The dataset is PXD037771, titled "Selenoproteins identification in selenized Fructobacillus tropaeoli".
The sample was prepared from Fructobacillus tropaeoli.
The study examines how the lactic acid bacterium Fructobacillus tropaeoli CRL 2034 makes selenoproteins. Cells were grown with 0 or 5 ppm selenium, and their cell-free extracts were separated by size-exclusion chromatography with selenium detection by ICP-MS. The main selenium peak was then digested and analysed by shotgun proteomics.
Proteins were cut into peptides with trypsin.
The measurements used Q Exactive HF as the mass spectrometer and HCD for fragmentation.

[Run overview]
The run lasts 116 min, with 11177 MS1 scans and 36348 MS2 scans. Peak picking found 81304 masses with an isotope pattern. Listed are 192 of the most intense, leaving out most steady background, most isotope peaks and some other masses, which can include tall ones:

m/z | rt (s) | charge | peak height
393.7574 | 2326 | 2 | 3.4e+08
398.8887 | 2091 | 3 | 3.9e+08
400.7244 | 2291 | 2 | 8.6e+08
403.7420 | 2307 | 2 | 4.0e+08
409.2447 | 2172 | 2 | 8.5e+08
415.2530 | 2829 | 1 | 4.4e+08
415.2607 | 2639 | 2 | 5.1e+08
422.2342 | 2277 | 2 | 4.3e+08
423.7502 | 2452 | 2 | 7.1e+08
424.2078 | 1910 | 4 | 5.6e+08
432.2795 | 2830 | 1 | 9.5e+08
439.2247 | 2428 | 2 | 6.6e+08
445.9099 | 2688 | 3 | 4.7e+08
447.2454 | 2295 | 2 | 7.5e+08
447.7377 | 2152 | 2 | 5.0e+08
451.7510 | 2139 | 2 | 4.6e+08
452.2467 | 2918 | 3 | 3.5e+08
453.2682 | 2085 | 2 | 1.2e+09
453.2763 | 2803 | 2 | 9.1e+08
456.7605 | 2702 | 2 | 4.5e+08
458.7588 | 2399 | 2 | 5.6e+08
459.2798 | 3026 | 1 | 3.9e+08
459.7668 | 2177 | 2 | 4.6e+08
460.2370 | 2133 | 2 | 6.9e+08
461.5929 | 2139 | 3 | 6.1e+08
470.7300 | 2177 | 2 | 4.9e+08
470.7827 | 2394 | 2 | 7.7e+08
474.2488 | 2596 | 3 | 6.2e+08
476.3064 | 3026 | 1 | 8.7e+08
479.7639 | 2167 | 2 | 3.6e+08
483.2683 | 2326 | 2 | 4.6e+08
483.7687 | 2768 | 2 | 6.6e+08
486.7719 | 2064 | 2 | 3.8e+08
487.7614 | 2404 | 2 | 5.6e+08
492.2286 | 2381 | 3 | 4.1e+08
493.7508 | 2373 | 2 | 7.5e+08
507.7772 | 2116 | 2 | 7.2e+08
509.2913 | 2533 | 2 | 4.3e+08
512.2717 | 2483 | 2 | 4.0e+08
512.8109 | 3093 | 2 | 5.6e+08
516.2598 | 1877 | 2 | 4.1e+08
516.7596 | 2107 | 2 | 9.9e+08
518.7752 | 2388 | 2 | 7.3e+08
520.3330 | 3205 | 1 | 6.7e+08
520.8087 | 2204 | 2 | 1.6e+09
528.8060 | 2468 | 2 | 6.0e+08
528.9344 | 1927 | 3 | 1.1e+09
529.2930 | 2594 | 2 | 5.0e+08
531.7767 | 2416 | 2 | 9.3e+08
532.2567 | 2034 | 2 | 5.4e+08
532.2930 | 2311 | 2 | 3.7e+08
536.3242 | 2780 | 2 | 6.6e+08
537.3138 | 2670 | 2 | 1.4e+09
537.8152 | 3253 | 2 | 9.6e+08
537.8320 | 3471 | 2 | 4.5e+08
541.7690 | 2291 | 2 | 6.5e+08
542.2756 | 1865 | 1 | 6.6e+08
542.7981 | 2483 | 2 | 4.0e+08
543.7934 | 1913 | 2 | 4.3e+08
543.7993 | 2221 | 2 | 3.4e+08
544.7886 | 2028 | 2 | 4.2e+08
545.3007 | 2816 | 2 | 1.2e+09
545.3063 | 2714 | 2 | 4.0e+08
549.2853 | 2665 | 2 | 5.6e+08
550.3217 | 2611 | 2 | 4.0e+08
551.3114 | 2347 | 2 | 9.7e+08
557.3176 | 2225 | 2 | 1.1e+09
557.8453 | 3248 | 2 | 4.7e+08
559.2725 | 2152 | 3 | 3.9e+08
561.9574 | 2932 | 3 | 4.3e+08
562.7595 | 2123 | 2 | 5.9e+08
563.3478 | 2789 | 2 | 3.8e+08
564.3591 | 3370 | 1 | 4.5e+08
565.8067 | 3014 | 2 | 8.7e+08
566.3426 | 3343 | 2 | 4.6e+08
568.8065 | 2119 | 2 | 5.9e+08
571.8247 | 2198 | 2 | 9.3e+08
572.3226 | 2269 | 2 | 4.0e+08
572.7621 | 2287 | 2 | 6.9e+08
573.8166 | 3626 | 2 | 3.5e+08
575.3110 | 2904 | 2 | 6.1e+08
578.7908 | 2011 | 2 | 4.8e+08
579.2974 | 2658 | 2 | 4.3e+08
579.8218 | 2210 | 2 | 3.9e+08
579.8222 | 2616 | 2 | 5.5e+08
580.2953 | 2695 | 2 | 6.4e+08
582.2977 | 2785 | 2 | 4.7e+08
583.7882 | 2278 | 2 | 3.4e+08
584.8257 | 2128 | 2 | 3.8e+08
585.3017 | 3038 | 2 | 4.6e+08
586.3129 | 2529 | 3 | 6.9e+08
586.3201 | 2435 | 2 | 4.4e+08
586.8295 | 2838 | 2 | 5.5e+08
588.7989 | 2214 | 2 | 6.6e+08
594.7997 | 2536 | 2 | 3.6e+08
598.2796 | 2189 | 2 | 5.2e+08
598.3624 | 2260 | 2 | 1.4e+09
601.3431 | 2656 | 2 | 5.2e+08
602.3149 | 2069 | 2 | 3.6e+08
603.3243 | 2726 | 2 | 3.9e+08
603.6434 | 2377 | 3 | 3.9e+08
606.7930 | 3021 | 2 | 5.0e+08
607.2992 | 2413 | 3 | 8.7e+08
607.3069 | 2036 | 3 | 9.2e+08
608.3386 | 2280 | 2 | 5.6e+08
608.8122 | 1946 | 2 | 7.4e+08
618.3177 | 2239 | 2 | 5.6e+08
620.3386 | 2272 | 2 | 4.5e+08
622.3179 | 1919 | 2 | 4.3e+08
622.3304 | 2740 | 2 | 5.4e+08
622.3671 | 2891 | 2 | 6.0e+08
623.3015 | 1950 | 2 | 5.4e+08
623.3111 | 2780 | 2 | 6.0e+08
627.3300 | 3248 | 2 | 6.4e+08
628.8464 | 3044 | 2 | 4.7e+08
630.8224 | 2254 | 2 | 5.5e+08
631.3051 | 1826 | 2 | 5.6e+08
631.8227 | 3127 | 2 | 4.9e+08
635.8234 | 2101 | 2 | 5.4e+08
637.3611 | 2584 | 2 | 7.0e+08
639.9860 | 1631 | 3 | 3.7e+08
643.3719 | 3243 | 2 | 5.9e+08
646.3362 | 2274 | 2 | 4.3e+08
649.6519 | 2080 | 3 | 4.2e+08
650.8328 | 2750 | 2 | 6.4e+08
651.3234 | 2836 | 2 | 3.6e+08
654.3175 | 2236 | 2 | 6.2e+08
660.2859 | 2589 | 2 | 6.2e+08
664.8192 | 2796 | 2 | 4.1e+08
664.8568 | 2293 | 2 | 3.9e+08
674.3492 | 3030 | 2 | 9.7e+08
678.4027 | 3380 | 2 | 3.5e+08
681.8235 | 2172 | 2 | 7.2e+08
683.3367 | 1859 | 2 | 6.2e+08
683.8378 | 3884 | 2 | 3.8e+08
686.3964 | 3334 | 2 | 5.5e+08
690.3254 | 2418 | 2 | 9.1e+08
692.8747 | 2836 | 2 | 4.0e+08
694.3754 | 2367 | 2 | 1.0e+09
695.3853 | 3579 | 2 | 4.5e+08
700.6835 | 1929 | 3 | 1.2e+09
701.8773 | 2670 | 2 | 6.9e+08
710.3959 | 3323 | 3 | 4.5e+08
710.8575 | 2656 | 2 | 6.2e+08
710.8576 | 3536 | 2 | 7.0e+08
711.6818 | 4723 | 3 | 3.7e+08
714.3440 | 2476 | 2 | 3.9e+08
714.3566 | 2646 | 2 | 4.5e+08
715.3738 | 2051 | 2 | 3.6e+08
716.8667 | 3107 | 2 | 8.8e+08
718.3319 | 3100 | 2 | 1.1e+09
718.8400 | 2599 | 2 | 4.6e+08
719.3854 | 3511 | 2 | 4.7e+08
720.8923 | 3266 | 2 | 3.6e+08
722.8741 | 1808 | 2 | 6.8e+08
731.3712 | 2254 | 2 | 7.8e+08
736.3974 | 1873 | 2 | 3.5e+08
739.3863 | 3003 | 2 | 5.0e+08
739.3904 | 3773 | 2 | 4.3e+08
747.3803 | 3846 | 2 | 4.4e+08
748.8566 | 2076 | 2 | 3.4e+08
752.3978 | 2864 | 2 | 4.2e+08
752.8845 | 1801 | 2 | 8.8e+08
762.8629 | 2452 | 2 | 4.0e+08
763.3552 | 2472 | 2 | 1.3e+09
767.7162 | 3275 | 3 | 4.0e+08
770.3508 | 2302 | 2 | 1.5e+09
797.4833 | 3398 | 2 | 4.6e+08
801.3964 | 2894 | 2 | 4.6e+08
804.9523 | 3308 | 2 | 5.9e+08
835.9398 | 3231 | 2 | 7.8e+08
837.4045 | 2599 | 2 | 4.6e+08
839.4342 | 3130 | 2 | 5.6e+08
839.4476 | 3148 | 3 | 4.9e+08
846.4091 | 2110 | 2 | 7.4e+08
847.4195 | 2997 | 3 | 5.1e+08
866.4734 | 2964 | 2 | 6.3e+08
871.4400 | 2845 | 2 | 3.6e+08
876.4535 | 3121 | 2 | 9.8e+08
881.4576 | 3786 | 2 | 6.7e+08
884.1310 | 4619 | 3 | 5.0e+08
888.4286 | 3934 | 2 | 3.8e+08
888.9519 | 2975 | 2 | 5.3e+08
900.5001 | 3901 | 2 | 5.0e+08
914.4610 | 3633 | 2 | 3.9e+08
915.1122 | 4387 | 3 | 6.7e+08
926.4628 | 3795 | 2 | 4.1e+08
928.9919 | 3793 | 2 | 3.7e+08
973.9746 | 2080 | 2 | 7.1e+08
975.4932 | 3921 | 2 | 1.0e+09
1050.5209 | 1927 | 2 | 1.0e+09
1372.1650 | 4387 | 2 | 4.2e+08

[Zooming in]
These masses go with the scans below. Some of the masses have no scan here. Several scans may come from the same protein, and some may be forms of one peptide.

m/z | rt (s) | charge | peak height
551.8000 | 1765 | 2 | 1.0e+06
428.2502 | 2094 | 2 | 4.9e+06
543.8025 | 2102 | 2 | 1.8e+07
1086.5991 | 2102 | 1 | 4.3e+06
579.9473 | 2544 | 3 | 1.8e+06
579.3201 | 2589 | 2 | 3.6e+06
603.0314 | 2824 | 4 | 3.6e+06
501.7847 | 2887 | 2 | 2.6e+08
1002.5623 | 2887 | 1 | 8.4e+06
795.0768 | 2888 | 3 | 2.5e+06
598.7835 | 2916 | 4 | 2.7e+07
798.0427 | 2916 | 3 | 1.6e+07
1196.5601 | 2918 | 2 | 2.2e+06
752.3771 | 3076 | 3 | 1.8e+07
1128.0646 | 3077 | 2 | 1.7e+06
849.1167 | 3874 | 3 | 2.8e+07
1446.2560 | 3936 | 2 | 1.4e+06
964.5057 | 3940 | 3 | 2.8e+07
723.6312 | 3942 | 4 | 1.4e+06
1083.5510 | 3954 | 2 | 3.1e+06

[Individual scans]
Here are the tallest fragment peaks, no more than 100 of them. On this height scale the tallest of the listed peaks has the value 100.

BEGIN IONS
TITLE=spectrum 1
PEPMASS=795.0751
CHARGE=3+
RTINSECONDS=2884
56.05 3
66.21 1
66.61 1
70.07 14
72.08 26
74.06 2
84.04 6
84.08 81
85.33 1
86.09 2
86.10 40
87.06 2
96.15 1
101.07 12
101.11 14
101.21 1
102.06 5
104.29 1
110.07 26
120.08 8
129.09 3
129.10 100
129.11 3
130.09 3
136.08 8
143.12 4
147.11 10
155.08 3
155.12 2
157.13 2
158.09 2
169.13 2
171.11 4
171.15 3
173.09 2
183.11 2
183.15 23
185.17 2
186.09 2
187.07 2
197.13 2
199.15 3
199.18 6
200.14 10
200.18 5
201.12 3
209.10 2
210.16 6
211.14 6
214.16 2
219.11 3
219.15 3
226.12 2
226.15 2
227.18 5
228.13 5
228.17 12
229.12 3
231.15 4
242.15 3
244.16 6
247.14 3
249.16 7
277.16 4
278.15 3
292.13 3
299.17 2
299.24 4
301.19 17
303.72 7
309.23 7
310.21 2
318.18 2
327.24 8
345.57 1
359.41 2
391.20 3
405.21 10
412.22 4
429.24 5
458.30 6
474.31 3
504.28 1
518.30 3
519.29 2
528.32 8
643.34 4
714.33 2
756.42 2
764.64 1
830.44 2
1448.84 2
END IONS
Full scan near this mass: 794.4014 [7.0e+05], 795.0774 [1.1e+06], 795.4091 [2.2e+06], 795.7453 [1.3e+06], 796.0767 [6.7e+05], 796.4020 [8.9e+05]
What each peak is: 147.11: y1, 74.06: y1(2+), 244.16: y2, 301.19: y3, 429.24: y4, 528.32: y5, 643.34: y6, 756.42: y7, 228.17: b2, 327.24: b3, 474.31: b4, 129.10: y1-18, 130.09: y1-17, 226.15: y2-18, 412.22: y4-17, 210.16: b2-18, 211.14: b2-17, 309.23: b3-18, 310.21: b3-17, 155.12: b3-18(2+), 830.44: b8-18, 101.11: a1, 200.18: a2, 299.24: a3, 318.18: int. VFA, 70.07: immonium P, 72.08: immonium V, 84.04: immonium E-18, 84.08: immonium K-17, 86.10: immonium L/I, 101.07: immonium Q, 102.06: immonium E, 110.07: immonium H, 120.08: immonium F
Assignment: KVVFATDSAEEHALEIDVQGPK
Reliability: 90%

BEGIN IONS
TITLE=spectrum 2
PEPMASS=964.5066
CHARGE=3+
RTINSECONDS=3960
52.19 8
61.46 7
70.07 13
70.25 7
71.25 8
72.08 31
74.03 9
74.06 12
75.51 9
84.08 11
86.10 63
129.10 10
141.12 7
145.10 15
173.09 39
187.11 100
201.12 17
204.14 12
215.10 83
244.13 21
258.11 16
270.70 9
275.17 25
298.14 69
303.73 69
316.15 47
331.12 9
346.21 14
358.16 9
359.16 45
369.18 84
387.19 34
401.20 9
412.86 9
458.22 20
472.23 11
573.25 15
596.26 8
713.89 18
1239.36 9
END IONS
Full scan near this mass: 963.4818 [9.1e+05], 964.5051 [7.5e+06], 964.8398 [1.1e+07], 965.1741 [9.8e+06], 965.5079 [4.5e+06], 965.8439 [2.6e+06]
What each peak is: 74.06: y1(2+), 204.14: y2, 275.17: y3, 346.21: y4, 215.10: b2, 316.15: b3, 387.19: b4, 458.22: b5, 573.25: b6, 129.10: y1-18, 298.14: b3-18, 369.18: b4-18, 187.11: a2, 145.10: int. TA-28, 173.09: int. TA, 201.12: int. VT, 244.13: int. TAA, 258.11: int. AAD, 331.12: int. GSAD, 358.16: int. DIE, 359.16: int. TAAD, 401.20: int. ADLT, 70.07: immonium P, 72.08: immonium V, 84.08: immonium K-17, 86.10: immonium L/I
Assignment: DVTAADLTGSADIEVLNPDLHIATLAAGK
Reliability: 90%

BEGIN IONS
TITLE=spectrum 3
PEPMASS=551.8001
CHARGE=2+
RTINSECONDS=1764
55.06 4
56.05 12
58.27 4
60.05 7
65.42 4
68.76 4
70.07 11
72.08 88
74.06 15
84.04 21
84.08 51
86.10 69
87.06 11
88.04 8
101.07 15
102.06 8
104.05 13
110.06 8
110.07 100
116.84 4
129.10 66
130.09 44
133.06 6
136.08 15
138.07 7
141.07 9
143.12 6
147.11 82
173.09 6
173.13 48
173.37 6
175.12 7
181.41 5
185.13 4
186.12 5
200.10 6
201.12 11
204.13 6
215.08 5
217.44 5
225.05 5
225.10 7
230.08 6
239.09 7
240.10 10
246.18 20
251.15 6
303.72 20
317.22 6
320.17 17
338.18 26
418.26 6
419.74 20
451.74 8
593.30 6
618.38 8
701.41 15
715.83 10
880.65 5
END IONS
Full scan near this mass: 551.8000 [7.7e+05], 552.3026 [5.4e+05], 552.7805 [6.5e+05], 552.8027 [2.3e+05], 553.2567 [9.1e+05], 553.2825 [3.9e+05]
What each peak is: 147.11: y1, 246.18: y2, 317.22: y3, 418.26: y4, 618.38: y6, 451.74: y8(2+), 201.12: b2, 338.18: b3, 129.10: y1-18, 130.09: y1-17, 701.41: y7-64, 419.74: y8-64(2+), 320.17: b3-18, 60.05: a1, 173.13: a2, 173.09: int. TA, 251.15: int. LH, 72.08: immonium V, 74.06: immonium T, 84.08: immonium K-17, 86.10: immonium L/I, 104.05: immonium M, 110.07: immonium H
Assignment: SLHM(+15.99)TVTAVK
Reliability: 99%

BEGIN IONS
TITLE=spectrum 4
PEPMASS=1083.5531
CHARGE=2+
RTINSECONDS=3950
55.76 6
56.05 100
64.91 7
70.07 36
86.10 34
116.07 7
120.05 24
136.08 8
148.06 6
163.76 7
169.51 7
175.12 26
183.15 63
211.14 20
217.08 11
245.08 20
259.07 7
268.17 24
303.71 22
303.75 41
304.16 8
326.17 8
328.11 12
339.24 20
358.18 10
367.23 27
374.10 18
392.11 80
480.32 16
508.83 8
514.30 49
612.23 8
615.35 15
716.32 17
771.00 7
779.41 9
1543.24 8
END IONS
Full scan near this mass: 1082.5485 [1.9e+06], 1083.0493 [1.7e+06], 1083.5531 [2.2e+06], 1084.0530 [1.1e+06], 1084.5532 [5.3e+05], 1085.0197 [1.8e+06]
What each peak is: 175.12: y1, 304.16: y2, 514.30: y4, 615.35: y5, 245.08: b2, 392.11: b3, 328.11: b3-64, 374.10: b3-18, 217.08: a2, 268.17: int. PIG, 358.18: int. M(+15.99)PI, 367.23: int. PIGV, 480.32: int. PIGVL, 70.07: immonium P, 86.10: immonium L/I, 136.08: immonium Y
Assignment: DEM(+15.99)PIGVLTVDSIYTPIER isolated at M+2
Reliability: 80%

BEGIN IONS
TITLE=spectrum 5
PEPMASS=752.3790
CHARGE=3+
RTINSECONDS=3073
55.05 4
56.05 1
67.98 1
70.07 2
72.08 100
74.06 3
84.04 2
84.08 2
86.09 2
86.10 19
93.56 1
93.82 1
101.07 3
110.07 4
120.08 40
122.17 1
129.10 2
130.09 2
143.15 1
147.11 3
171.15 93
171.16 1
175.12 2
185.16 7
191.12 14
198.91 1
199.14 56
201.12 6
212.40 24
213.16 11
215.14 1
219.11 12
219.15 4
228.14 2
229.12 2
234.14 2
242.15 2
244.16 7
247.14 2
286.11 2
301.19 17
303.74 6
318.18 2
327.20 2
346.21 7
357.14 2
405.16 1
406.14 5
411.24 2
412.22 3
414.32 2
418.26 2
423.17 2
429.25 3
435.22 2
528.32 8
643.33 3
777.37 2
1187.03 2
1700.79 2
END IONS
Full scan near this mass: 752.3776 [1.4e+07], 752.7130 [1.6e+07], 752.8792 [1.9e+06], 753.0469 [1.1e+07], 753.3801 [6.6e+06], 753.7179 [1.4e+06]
Compared with scan 1, this peptide measures about 128.09 Da lighter. Shared peaks include scan 1's y1, y1(2+), y2, y3, y4, y5 and y6. Moved by the same mass: scan 1's b3 to 199.14 (b2 here), b4 to 346.21 (b3 here).
What each peak is: 147.11: y1, 74.06: y1(2+), 244.16: y2, 301.19: y3, 429.25: y4, 528.32: y5, 643.33: y6, 199.14: b2, 346.21: b3, 129.10: y1-18, 130.09: y1-17, 412.22: y4-17, 171.15: a2, 191.12: int. FA-28, 201.12: int. ID-28, 219.11: int. FA, 219.15: int. VF-28, 228.14: int. VQ, 229.12: int. ID, 247.14: int. VF, 318.18: int. VFA, 70.07: immonium P, 72.08: immonium V, 84.04: immonium E-18, 84.08: immonium K-17, 86.10: immonium L/I, 101.07: immonium Q, 110.07: immonium H, 120.08: immonium F
Assignment: VVFATDSAEEHALEIDVQGPK
Reliability: 90%

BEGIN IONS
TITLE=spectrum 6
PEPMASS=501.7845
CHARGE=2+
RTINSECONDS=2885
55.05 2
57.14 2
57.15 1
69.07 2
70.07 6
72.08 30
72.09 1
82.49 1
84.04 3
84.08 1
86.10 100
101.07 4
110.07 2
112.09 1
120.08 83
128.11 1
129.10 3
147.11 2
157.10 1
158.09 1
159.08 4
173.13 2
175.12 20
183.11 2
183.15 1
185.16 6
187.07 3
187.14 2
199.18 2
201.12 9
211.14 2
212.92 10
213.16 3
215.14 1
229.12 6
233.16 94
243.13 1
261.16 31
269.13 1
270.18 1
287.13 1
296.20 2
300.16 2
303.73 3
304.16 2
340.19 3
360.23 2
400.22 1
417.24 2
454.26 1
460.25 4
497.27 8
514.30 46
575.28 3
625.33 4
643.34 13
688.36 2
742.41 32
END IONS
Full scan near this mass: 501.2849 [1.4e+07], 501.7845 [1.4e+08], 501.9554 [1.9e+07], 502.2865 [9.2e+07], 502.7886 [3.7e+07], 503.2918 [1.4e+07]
What each peak is: 175.12: y1, 304.16: y2, 417.24: y3, 514.30: y4, 643.34: y5, 742.41: y6, 261.16: b2, 360.23: b3, 158.09: y1-17, 287.13: y2-17, 400.22: y3-17, 497.27: y4-17, 625.33: y5-18, 233.16: a2, 183.15: int. PL-28, 185.16: int. IV-28, 201.12: int. VE-28, 211.14: int. PL, 213.16: int. IV, 215.14: int. LE-28, 229.12: int. VE, 243.13: int. LE, 340.19: int. EPL, 70.07: immonium P, 72.08: immonium V, 84.04: immonium E-18, 86.10: immonium L/I, 112.09: immonium R-17, 120.08: immonium F
Assignment: FIVEPLER
Reliability: 99%

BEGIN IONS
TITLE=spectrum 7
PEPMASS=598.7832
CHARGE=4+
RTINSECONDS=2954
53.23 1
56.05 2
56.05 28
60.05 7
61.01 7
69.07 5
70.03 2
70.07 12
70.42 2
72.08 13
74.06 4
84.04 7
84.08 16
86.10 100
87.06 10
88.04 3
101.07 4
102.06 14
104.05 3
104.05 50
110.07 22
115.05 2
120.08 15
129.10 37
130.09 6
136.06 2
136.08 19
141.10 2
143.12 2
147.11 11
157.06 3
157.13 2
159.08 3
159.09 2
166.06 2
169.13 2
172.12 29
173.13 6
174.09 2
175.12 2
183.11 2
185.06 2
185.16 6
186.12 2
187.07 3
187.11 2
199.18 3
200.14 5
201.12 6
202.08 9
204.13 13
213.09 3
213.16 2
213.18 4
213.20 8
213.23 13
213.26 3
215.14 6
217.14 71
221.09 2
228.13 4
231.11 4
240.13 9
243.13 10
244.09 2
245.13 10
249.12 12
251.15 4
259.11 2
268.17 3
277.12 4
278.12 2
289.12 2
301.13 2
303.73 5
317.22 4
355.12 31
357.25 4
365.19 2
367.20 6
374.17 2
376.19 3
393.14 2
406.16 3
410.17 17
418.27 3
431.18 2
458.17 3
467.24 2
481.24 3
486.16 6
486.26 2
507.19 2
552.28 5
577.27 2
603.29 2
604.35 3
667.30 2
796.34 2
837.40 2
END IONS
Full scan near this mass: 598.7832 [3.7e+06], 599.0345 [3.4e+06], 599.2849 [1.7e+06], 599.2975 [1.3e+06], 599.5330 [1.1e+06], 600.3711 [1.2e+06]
What each peak is: 147.11: y1, 74.06: y1(2+), 204.13: y2, 367.20: y3, 481.24: y4, 552.28: y5, 667.30: y6, 796.34: y7, 245.13: b2, 374.17: b3, 129.10: y1-18, 130.09: y1-17, 186.12: y2-18, 187.11: y2-17, 217.14: a2, 159.08: int. DA-28, 187.07: int. DA, 200.14: int. NI-28, 213.09: int. PD, 215.14: int. IE-28, 221.09: int. YG, 228.13: int. NI, 243.13: int. IE, 249.12: int. EF-28, 251.15: int. IH, 259.11: int. EF-18, 277.12: int. EF, 365.19: int. IHN, 406.16: int. EFE, 577.27: int. PDIHN, 70.07: immonium P, 84.04: immonium E-18, 84.08: immonium K-17, 86.10: immonium L/I, 87.06: immonium N, 88.04: immonium D, 102.06: immonium E, 104.05: immonium M, 110.07: immonium H, 120.08: immonium F, 136.08: immonium Y
Assignment: MIEFEKPDIHNIEEDANYGK
Reliability: 90%

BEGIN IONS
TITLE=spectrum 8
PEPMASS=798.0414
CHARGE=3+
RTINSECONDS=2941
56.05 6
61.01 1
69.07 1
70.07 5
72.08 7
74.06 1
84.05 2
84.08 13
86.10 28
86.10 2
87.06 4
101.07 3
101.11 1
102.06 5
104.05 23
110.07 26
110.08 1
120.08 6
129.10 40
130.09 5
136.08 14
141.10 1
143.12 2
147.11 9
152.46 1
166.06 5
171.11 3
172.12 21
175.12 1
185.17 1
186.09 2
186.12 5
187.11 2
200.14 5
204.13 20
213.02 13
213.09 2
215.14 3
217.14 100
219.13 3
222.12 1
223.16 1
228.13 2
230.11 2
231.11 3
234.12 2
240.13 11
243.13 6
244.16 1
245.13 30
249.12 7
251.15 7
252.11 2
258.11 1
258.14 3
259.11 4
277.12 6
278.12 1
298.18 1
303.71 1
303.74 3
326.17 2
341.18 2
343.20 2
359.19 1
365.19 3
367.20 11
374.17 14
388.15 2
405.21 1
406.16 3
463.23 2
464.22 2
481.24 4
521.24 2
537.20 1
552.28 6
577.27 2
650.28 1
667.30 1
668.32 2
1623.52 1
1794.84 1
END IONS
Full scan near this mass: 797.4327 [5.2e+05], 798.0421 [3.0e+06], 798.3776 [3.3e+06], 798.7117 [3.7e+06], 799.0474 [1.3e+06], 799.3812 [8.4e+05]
The same neutral mass as scan 7, in a different charge state and at about the same time. The peaks in common include scan 7's b3, y1, y1(2+), y2, y3, y4, y5 and y6.
What each peak is: 147.11: y1, 74.06: y1(2+), 204.13: y2, 367.20: y3, 481.24: y4, 552.28: y5, 667.30: y6, 245.13: b2, 374.17: b3, 521.24: b4, 650.28: b5, 129.10: y1-18, 130.09: y1-17, 186.12: y2-18, 187.11: y2-17, 464.22: y4-17, 217.14: a2, 186.09: int. AN, 200.14: int. NI-28, 213.09: int. PD, 215.14: int. IE-28, 223.16: int. IH-28, 228.13: int. NI, 240.13: int. EK-18, 243.13: int. IE, 249.12: int. EF-28, 251.15: int. IH, 252.11: int. HN, 258.14: int. EK, 259.11: int. EF-18, 277.12: int. EF, 326.17: int. PDI, 341.18: int. KPD, 365.19: int. IHN, 388.15: int. EFE-18, 405.21: int. FEK, 406.16: int. EFE, 577.27: int. PDIHN, 70.07: immonium P, 84.05: immonium E-18, 84.08: immonium K-17, 86.10: immonium L/I, 87.06: immonium N, 101.11: immonium K, 102.06: immonium E, 104.05: immonium M, 110.07: immonium H, 120.08: immonium F, 136.08: immonium Y
Assignment: MIEFEKPDIHNIEEDANYGK
Reliability: 99%

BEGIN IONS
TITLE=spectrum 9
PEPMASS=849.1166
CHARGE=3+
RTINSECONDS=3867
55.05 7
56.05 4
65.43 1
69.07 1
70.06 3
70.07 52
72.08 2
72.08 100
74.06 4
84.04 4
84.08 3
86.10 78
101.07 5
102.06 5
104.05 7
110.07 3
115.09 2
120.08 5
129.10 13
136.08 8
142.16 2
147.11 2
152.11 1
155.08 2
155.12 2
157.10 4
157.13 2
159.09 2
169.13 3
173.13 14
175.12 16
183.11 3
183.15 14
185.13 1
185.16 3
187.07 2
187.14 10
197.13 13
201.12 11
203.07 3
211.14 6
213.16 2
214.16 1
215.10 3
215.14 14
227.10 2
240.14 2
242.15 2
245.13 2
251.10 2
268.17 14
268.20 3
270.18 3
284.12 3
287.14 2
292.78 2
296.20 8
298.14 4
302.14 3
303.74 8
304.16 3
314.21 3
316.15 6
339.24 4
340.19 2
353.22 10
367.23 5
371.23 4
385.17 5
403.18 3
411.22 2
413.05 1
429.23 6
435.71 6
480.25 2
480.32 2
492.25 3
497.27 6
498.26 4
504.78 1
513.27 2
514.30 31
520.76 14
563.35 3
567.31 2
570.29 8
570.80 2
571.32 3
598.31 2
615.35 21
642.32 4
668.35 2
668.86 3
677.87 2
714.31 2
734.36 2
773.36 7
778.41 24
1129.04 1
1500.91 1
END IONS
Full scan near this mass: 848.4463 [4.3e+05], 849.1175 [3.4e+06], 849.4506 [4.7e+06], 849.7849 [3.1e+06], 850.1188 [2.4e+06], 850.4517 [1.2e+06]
What each peak is: 175.12: y1, 304.16: y2, 514.30: y4, 615.35: y5, 778.41: y6, 242.15: b2, 513.27: b4, 642.32: b5, 773.36: b6, 435.71: b7(2+), 492.25: b8(2+), 520.76: b9(2+), 570.29: b10(2+), 287.14: y2-17, 497.27: y4-17, 598.31: y5-17, 668.35: b12-18(2+), 668.86: b12-17(2+), 101.07: a1, 214.16: a2, 129.10: int. GV-28, 157.10: int. GV, 173.13: int. TV-28, 183.11: int. TV-18, 183.15: int. PI-28, 185.16: int. VL-28, 187.14: int. LT-28, 197.13: int. LT-18, 201.12: int. TV, 203.07: int. DS, 211.14: int. PI, 213.16: int. VL, 215.10: int. VD, 215.14: int. LT, 268.17: int. PIG, 270.18: int. IGV, 284.12: int. VDS-18, 296.20: int. VLT-18, 298.14: int. TVD-18, 302.14: int. VDS, 314.21: int. VLT, 316.15: int. TVD, 340.19: int. PIE, 367.23: int. PIGV, 371.23: int. GVLT, 403.18: int. TVDS, 429.23: int. LTVD, 480.32: int. PIGVL, 70.07: immonium P, 72.08: immonium V, 74.06: immonium T, 84.04: immonium E-18, 86.10: immonium L/I, 102.06: immonium E, 104.05: immonium M, 136.08: immonium Y
Assignment: QLRDEMPIGVLTVDSIYTPIER
Reliability: 99%

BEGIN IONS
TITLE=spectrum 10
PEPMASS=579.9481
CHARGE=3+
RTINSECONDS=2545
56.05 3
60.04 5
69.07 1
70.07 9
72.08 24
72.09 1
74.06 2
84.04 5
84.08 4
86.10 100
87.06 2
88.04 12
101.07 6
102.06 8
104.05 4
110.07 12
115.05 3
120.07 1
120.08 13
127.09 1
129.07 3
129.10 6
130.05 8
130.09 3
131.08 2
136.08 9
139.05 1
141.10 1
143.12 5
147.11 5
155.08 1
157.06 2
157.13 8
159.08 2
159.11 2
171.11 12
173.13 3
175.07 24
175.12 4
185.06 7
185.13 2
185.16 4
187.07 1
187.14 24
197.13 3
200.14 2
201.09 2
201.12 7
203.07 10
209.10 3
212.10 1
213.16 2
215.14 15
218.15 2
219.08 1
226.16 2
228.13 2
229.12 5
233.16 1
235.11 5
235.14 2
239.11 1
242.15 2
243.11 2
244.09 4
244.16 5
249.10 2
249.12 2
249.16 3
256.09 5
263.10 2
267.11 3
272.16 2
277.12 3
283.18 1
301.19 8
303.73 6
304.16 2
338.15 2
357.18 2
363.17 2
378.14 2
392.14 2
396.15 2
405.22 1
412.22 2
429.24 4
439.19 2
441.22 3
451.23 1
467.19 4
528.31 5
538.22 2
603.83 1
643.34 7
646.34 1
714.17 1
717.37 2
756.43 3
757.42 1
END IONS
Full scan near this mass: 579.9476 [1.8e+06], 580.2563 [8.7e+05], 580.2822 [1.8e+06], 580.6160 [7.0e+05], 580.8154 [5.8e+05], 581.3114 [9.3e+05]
Relative to scan 5, the neutral mass is about 517.29 Da lighter. Shared peaks include scan 5's y1, y1(2+), y2, y3, y4, y5 and y6.
What each peak is: 147.11: y1, 74.06: y1(2+), 244.16: y2, 301.19: y3, 429.24: y4, 528.31: y5, 643.34: y6, 756.43: y7, 603.83: y11(2+), 203.07: b2, 129.10: y1-18, 130.09: y1-17, 226.16: y2-18, 283.18: y3-18, 412.22: y4-17, 185.06: b2-18, 256.09: b3-18, 88.04: a1, 175.07: a2, 127.09: int. GP-28, 131.08: int. SA-28, 155.08: int. GP, 157.13: int. AL-28, 159.08: int. SA, 185.13: int. AL, 200.14: int. VQ-28, 201.09: int. AE, 201.12: int. ID-28, 209.10: int. HA, 228.13: int. VQ, 229.12: int. ID, 239.11: int. EH-28, 249.10: int. EH-18, 267.11: int. EH, 338.15: int. EHA, 378.14: int. EEH-18, 396.15: int. EEH, 451.23: int. EHAL, 467.19: int. AEEH, 60.04: immonium S, 70.07: immonium P, 72.08: immonium V, 84.04: immonium E-18, 84.08: immonium K-17, 86.10: immonium L/I, 101.07: immonium Q, 102.06: immonium E, 110.07: immonium H
Assignment: DSAEEHALEIDVQGPK
Reliability: 99%

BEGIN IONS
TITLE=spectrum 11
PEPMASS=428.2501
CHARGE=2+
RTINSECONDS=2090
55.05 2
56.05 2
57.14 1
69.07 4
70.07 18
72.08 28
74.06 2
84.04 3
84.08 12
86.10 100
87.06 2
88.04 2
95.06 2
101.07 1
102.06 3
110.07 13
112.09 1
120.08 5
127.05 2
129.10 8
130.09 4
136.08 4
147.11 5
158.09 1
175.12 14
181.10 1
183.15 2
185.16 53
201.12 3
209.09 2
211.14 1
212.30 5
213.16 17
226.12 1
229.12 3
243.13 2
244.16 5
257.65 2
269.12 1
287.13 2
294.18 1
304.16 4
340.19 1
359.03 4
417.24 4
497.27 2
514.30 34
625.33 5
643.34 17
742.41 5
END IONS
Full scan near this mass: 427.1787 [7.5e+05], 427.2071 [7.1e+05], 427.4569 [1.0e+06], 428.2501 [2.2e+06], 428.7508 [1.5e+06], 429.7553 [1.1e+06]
Compared with scan 6, the neutral mass is about 147.07 Da lighter. Shared peaks include scan 6's y1, y2, y3, y4, y5 and y6. Shifted by that mass: scan 6's b3 to 213.16 (b2 here).
What each peak is: 175.12: y1, 304.16: y2, 417.24: y3, 514.30: y4, 257.65: y4(2+), 643.34: y5, 742.41: y6, 213.16: b2, 158.09: y1-17, 287.13: y2-17, 497.27: y4-17, 625.33: y5-18, 185.16: a2, 183.15: int. PL-28, 201.12: int. VE-28, 211.14: int. PL, 229.12: int. VE, 243.13: int. LE, 340.19: int. EPL, 70.07: immonium P, 72.08: immonium V, 84.04: immonium E-18, 86.10: immonium L/I, 102.06: immonium E, 112.09: immonium R-17
Assignment: IVEPLER
Reliability: 99%

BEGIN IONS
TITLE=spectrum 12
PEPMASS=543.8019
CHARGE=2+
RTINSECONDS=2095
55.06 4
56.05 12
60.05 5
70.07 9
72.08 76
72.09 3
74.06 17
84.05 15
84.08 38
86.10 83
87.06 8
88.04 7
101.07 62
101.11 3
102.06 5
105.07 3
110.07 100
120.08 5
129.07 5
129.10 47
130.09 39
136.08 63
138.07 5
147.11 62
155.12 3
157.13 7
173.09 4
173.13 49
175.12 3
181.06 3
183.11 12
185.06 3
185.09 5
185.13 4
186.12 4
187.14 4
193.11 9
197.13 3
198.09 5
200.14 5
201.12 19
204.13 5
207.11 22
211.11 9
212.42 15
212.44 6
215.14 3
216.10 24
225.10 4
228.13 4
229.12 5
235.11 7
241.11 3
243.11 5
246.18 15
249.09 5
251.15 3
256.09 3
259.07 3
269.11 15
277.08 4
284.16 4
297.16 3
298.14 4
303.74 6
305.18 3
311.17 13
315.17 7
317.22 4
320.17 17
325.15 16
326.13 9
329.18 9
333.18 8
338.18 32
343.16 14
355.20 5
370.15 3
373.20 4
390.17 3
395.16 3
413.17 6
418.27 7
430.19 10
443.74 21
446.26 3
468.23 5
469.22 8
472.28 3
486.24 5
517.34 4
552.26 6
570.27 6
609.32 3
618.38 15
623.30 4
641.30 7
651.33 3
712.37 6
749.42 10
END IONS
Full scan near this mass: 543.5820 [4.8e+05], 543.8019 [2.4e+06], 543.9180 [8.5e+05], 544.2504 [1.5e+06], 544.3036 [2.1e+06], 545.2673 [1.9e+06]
Against scan 3, the neutral mass is about 16.00 Da lighter. The peaks in common include that scan's b2, b3, y1, y2, y3, y4 and y6. Shifted by that mass, divided by the ion's charge: that scan's y8(2+) to 443.74.
What each peak is: 147.11: y1, 246.18: y2, 317.22: y3, 418.27: y4, 517.34: y5, 618.38: y6, 749.42: y7, 443.74: y8(2+), 201.12: b2, 338.18: b3, 469.22: b4, 570.27: b5, 129.10: y1-18, 130.09: y1-17, 183.11: b2-18, 320.17: b3-18, 552.26: b5-18, 651.33: b6-18, 60.05: a1, 173.13: a2, 173.09: int. TA, 241.11: int. HM-28, 251.15: int. LH, 269.11: int. HM, 370.15: int. HMT, 373.20: int. TVTA, 72.08: immonium V, 74.06: immonium T, 84.08: immonium K-17, 86.10: immonium L/I, 101.11: immonium K, 110.07: immonium H
Assignment: SLHMTVTAVK
Reliability: 99%

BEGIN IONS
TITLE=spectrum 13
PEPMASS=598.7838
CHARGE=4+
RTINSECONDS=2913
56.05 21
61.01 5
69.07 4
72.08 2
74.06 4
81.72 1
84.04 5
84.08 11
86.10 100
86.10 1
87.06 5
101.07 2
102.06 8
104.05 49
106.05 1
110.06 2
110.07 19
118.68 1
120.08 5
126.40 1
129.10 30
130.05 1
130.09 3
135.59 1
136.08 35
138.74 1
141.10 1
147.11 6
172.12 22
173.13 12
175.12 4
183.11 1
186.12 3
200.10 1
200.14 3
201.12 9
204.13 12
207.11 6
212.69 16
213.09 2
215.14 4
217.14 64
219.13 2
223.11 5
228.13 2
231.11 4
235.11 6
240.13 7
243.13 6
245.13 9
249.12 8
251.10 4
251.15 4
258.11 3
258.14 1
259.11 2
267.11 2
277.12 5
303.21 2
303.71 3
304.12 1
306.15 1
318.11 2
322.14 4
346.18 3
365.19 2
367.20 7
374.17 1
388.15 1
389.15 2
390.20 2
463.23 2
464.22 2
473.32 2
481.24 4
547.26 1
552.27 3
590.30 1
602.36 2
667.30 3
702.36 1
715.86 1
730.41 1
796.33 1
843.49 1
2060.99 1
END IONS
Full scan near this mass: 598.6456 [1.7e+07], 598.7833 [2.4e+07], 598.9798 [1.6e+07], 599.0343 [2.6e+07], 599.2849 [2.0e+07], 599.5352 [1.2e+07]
The same precursor as scan 7. The peaks in common include that scan's b3, y1, y1(2+), y2, y3, y4, y5 and y6.
What each peak is: 147.11: y1, 74.06: y1(2+), 204.13: y2, 367.20: y3, 481.24: y4, 552.27: y5, 667.30: y6, 245.13: b2, 374.17: b3, 129.10: y1-18, 130.09: y1-17, 186.12: y2-18, 463.23: y4-18, 464.22: y4-17, 217.14: a2, 346.18: a3, 200.14: int. NI-28, 213.09: int. PD, 215.14: int. IE-28, 228.13: int. NI, 243.13: int. IE, 249.12: int. EF-28, 251.15: int. IH, 259.11: int. EF-18, 277.12: int. EF, 365.19: int. IHN, 390.20: int. IEF, 84.04: immonium E-18, 84.08: immonium K-17, 86.10: immonium L/I, 87.06: immonium N, 102.06: immonium E, 104.05: immonium M, 110.07: immonium H, 120.08: immonium F, 136.08: immonium Y
Assignment: MIEFEKPDIHNIEEDANYGK
Reliability: 90%

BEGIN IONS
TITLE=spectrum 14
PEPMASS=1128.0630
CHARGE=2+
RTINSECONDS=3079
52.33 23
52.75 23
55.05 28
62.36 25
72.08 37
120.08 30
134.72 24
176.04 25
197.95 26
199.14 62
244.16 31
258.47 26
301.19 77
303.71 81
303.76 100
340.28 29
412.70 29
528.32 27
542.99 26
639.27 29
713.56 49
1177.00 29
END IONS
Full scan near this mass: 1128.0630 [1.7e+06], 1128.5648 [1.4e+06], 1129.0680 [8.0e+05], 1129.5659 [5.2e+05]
Same neutral mass as scan 5, in a different charge state and at about the same time. The peaks in common include that scan's b2, y2, y3 and y5.
What each peak is: 244.16: y2, 301.19: y3, 528.32: y5, 199.14: b2, 72.08: immonium V, 120.08: immonium F
Assignment: VVFATDSAEEHALEIDVQGPK
Reliability: 60%

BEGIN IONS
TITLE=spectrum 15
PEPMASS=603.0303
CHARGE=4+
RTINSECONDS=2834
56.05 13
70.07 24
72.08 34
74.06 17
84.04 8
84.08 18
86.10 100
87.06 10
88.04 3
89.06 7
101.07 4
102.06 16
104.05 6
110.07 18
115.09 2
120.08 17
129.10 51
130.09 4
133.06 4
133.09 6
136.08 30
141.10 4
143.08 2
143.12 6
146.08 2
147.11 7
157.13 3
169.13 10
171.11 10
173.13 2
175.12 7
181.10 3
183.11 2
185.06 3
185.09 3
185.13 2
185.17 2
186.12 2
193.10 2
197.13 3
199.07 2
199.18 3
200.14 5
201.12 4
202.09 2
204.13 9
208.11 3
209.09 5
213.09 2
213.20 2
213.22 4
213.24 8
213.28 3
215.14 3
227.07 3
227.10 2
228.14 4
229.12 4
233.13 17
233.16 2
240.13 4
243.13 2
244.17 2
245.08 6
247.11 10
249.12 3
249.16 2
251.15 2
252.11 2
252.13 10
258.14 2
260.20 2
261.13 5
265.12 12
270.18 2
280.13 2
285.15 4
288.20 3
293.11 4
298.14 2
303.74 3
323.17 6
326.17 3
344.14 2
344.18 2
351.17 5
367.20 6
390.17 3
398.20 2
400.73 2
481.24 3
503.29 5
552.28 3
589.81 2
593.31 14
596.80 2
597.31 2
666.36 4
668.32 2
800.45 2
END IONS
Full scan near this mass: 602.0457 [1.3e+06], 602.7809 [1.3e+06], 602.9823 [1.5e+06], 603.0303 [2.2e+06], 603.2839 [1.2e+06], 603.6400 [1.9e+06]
What each peak is: 147.11: y1, 74.06: y1(2+), 204.13: y2, 367.20: y3, 481.24: y4, 552.28: y5, 261.13: b2, 390.17: b3, 129.10: y1-18, 130.09: y1-17, 186.12: y2-18, 197.13: b2-64, 326.17: b3-64, 233.13: a2, 70.07: immonium P, 84.04: immonium E-18, 84.08: immonium K-17, 86.10: immonium L/I, 87.06: immonium N, 88.04: immonium D, 102.06: immonium E, 104.05: immonium M, 110.07: immonium H, 120.08: immonium F, 136.08: immonium Y
Assignment: M(+15.99)IEFEKPDIHN(+0.98)IEEDANYGK
Reliability: 40%
Alternative assignments: M(+15.99)IEFEKPDIHNIEEDANYGK isolated at M+1 - 25%
A deamidated peptide is hard to tell from a heavier isotope of the unmodified one.

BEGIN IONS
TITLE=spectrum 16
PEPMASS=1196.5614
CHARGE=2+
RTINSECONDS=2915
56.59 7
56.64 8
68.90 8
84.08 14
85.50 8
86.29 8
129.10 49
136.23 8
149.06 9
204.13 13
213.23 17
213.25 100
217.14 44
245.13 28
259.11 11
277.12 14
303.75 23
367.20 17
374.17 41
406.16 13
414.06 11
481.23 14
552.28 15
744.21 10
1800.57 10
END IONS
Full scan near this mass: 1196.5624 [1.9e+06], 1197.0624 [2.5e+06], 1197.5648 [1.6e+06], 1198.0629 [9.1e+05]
The same neutral mass as scan 13, in a different charge state and at about the same time. The peaks in common include that scan's b2, b3, y2, y3, y4 and y5.
What each peak is: 204.13: y2, 367.20: y3, 481.23: y4, 552.28: y5, 245.13: b2, 374.17: b3, 129.10: y1-18, 217.14: a2, 406.16: int. EFE, 84.08: immonium K-17
Assignment: MIEFEKPDIHNIEEDANYGK
Reliability: 90%

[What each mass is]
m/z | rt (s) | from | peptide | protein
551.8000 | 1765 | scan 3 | SLHM(+15.99)TVTAVK | rpoA
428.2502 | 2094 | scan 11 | IVEPLER | rpoA
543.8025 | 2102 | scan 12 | SLHMTVTAVK | rpoA
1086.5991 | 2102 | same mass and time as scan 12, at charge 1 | SLHMTVTAVK | rpoA
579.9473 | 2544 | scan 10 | DSAEEHALEIDVQGPK | rpoA
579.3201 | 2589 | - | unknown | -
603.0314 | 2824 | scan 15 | M(+15.99)IEFEKPDIHN(+0.98)IEEDANYGK (only a guess) | rpoA, if the peptide is right
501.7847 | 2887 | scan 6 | FIVEPLER | rpoA
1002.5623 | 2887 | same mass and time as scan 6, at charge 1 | FIVEPLER | rpoA
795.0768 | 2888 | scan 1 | KVVFATDSAEEHALEIDVQGPK | rpoA
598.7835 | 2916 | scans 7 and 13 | MIEFEKPDIHNIEEDANYGK | rpoA
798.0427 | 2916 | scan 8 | MIEFEKPDIHNIEEDANYGK | rpoA
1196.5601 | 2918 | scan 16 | MIEFEKPDIHNIEEDANYGK | rpoA
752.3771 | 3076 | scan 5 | VVFATDSAEEHALEIDVQGPK | rpoA
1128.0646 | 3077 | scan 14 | VVFATDSAEEHALEIDVQGPK (uncertain) | rpoA, if the peptide is right
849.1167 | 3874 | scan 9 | QLRDEMPIGVLTVDSIYTPIER | rpoA
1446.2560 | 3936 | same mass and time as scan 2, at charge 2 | DVTAADLTGSADIEVLNPDLHIATLAAGK | rpoA
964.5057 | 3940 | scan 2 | DVTAADLTGSADIEVLNPDLHIATLAAGK | rpoA
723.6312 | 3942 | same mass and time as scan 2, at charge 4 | DVTAADLTGSADIEVLNPDLHIATLAAGK | rpoA
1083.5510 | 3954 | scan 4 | DEM(+15.99)PIGVLTVDSIYTPIER isolated at M+2 (uncertain) | rpoA, if the peptide is right

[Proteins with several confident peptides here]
- Scans 1, 2, 3, 5, 6, 7, 8, 9, 10, 11, 12, 13 and 16: 9 peptides of DNA-directed RNA polymerase subunit alpha (rpoA, A0A3F3H3N8). These scans cover residues 1-28, 82-142 and 154-175 of its 314 residues. Scans 4, 14 and 15 may belong here too.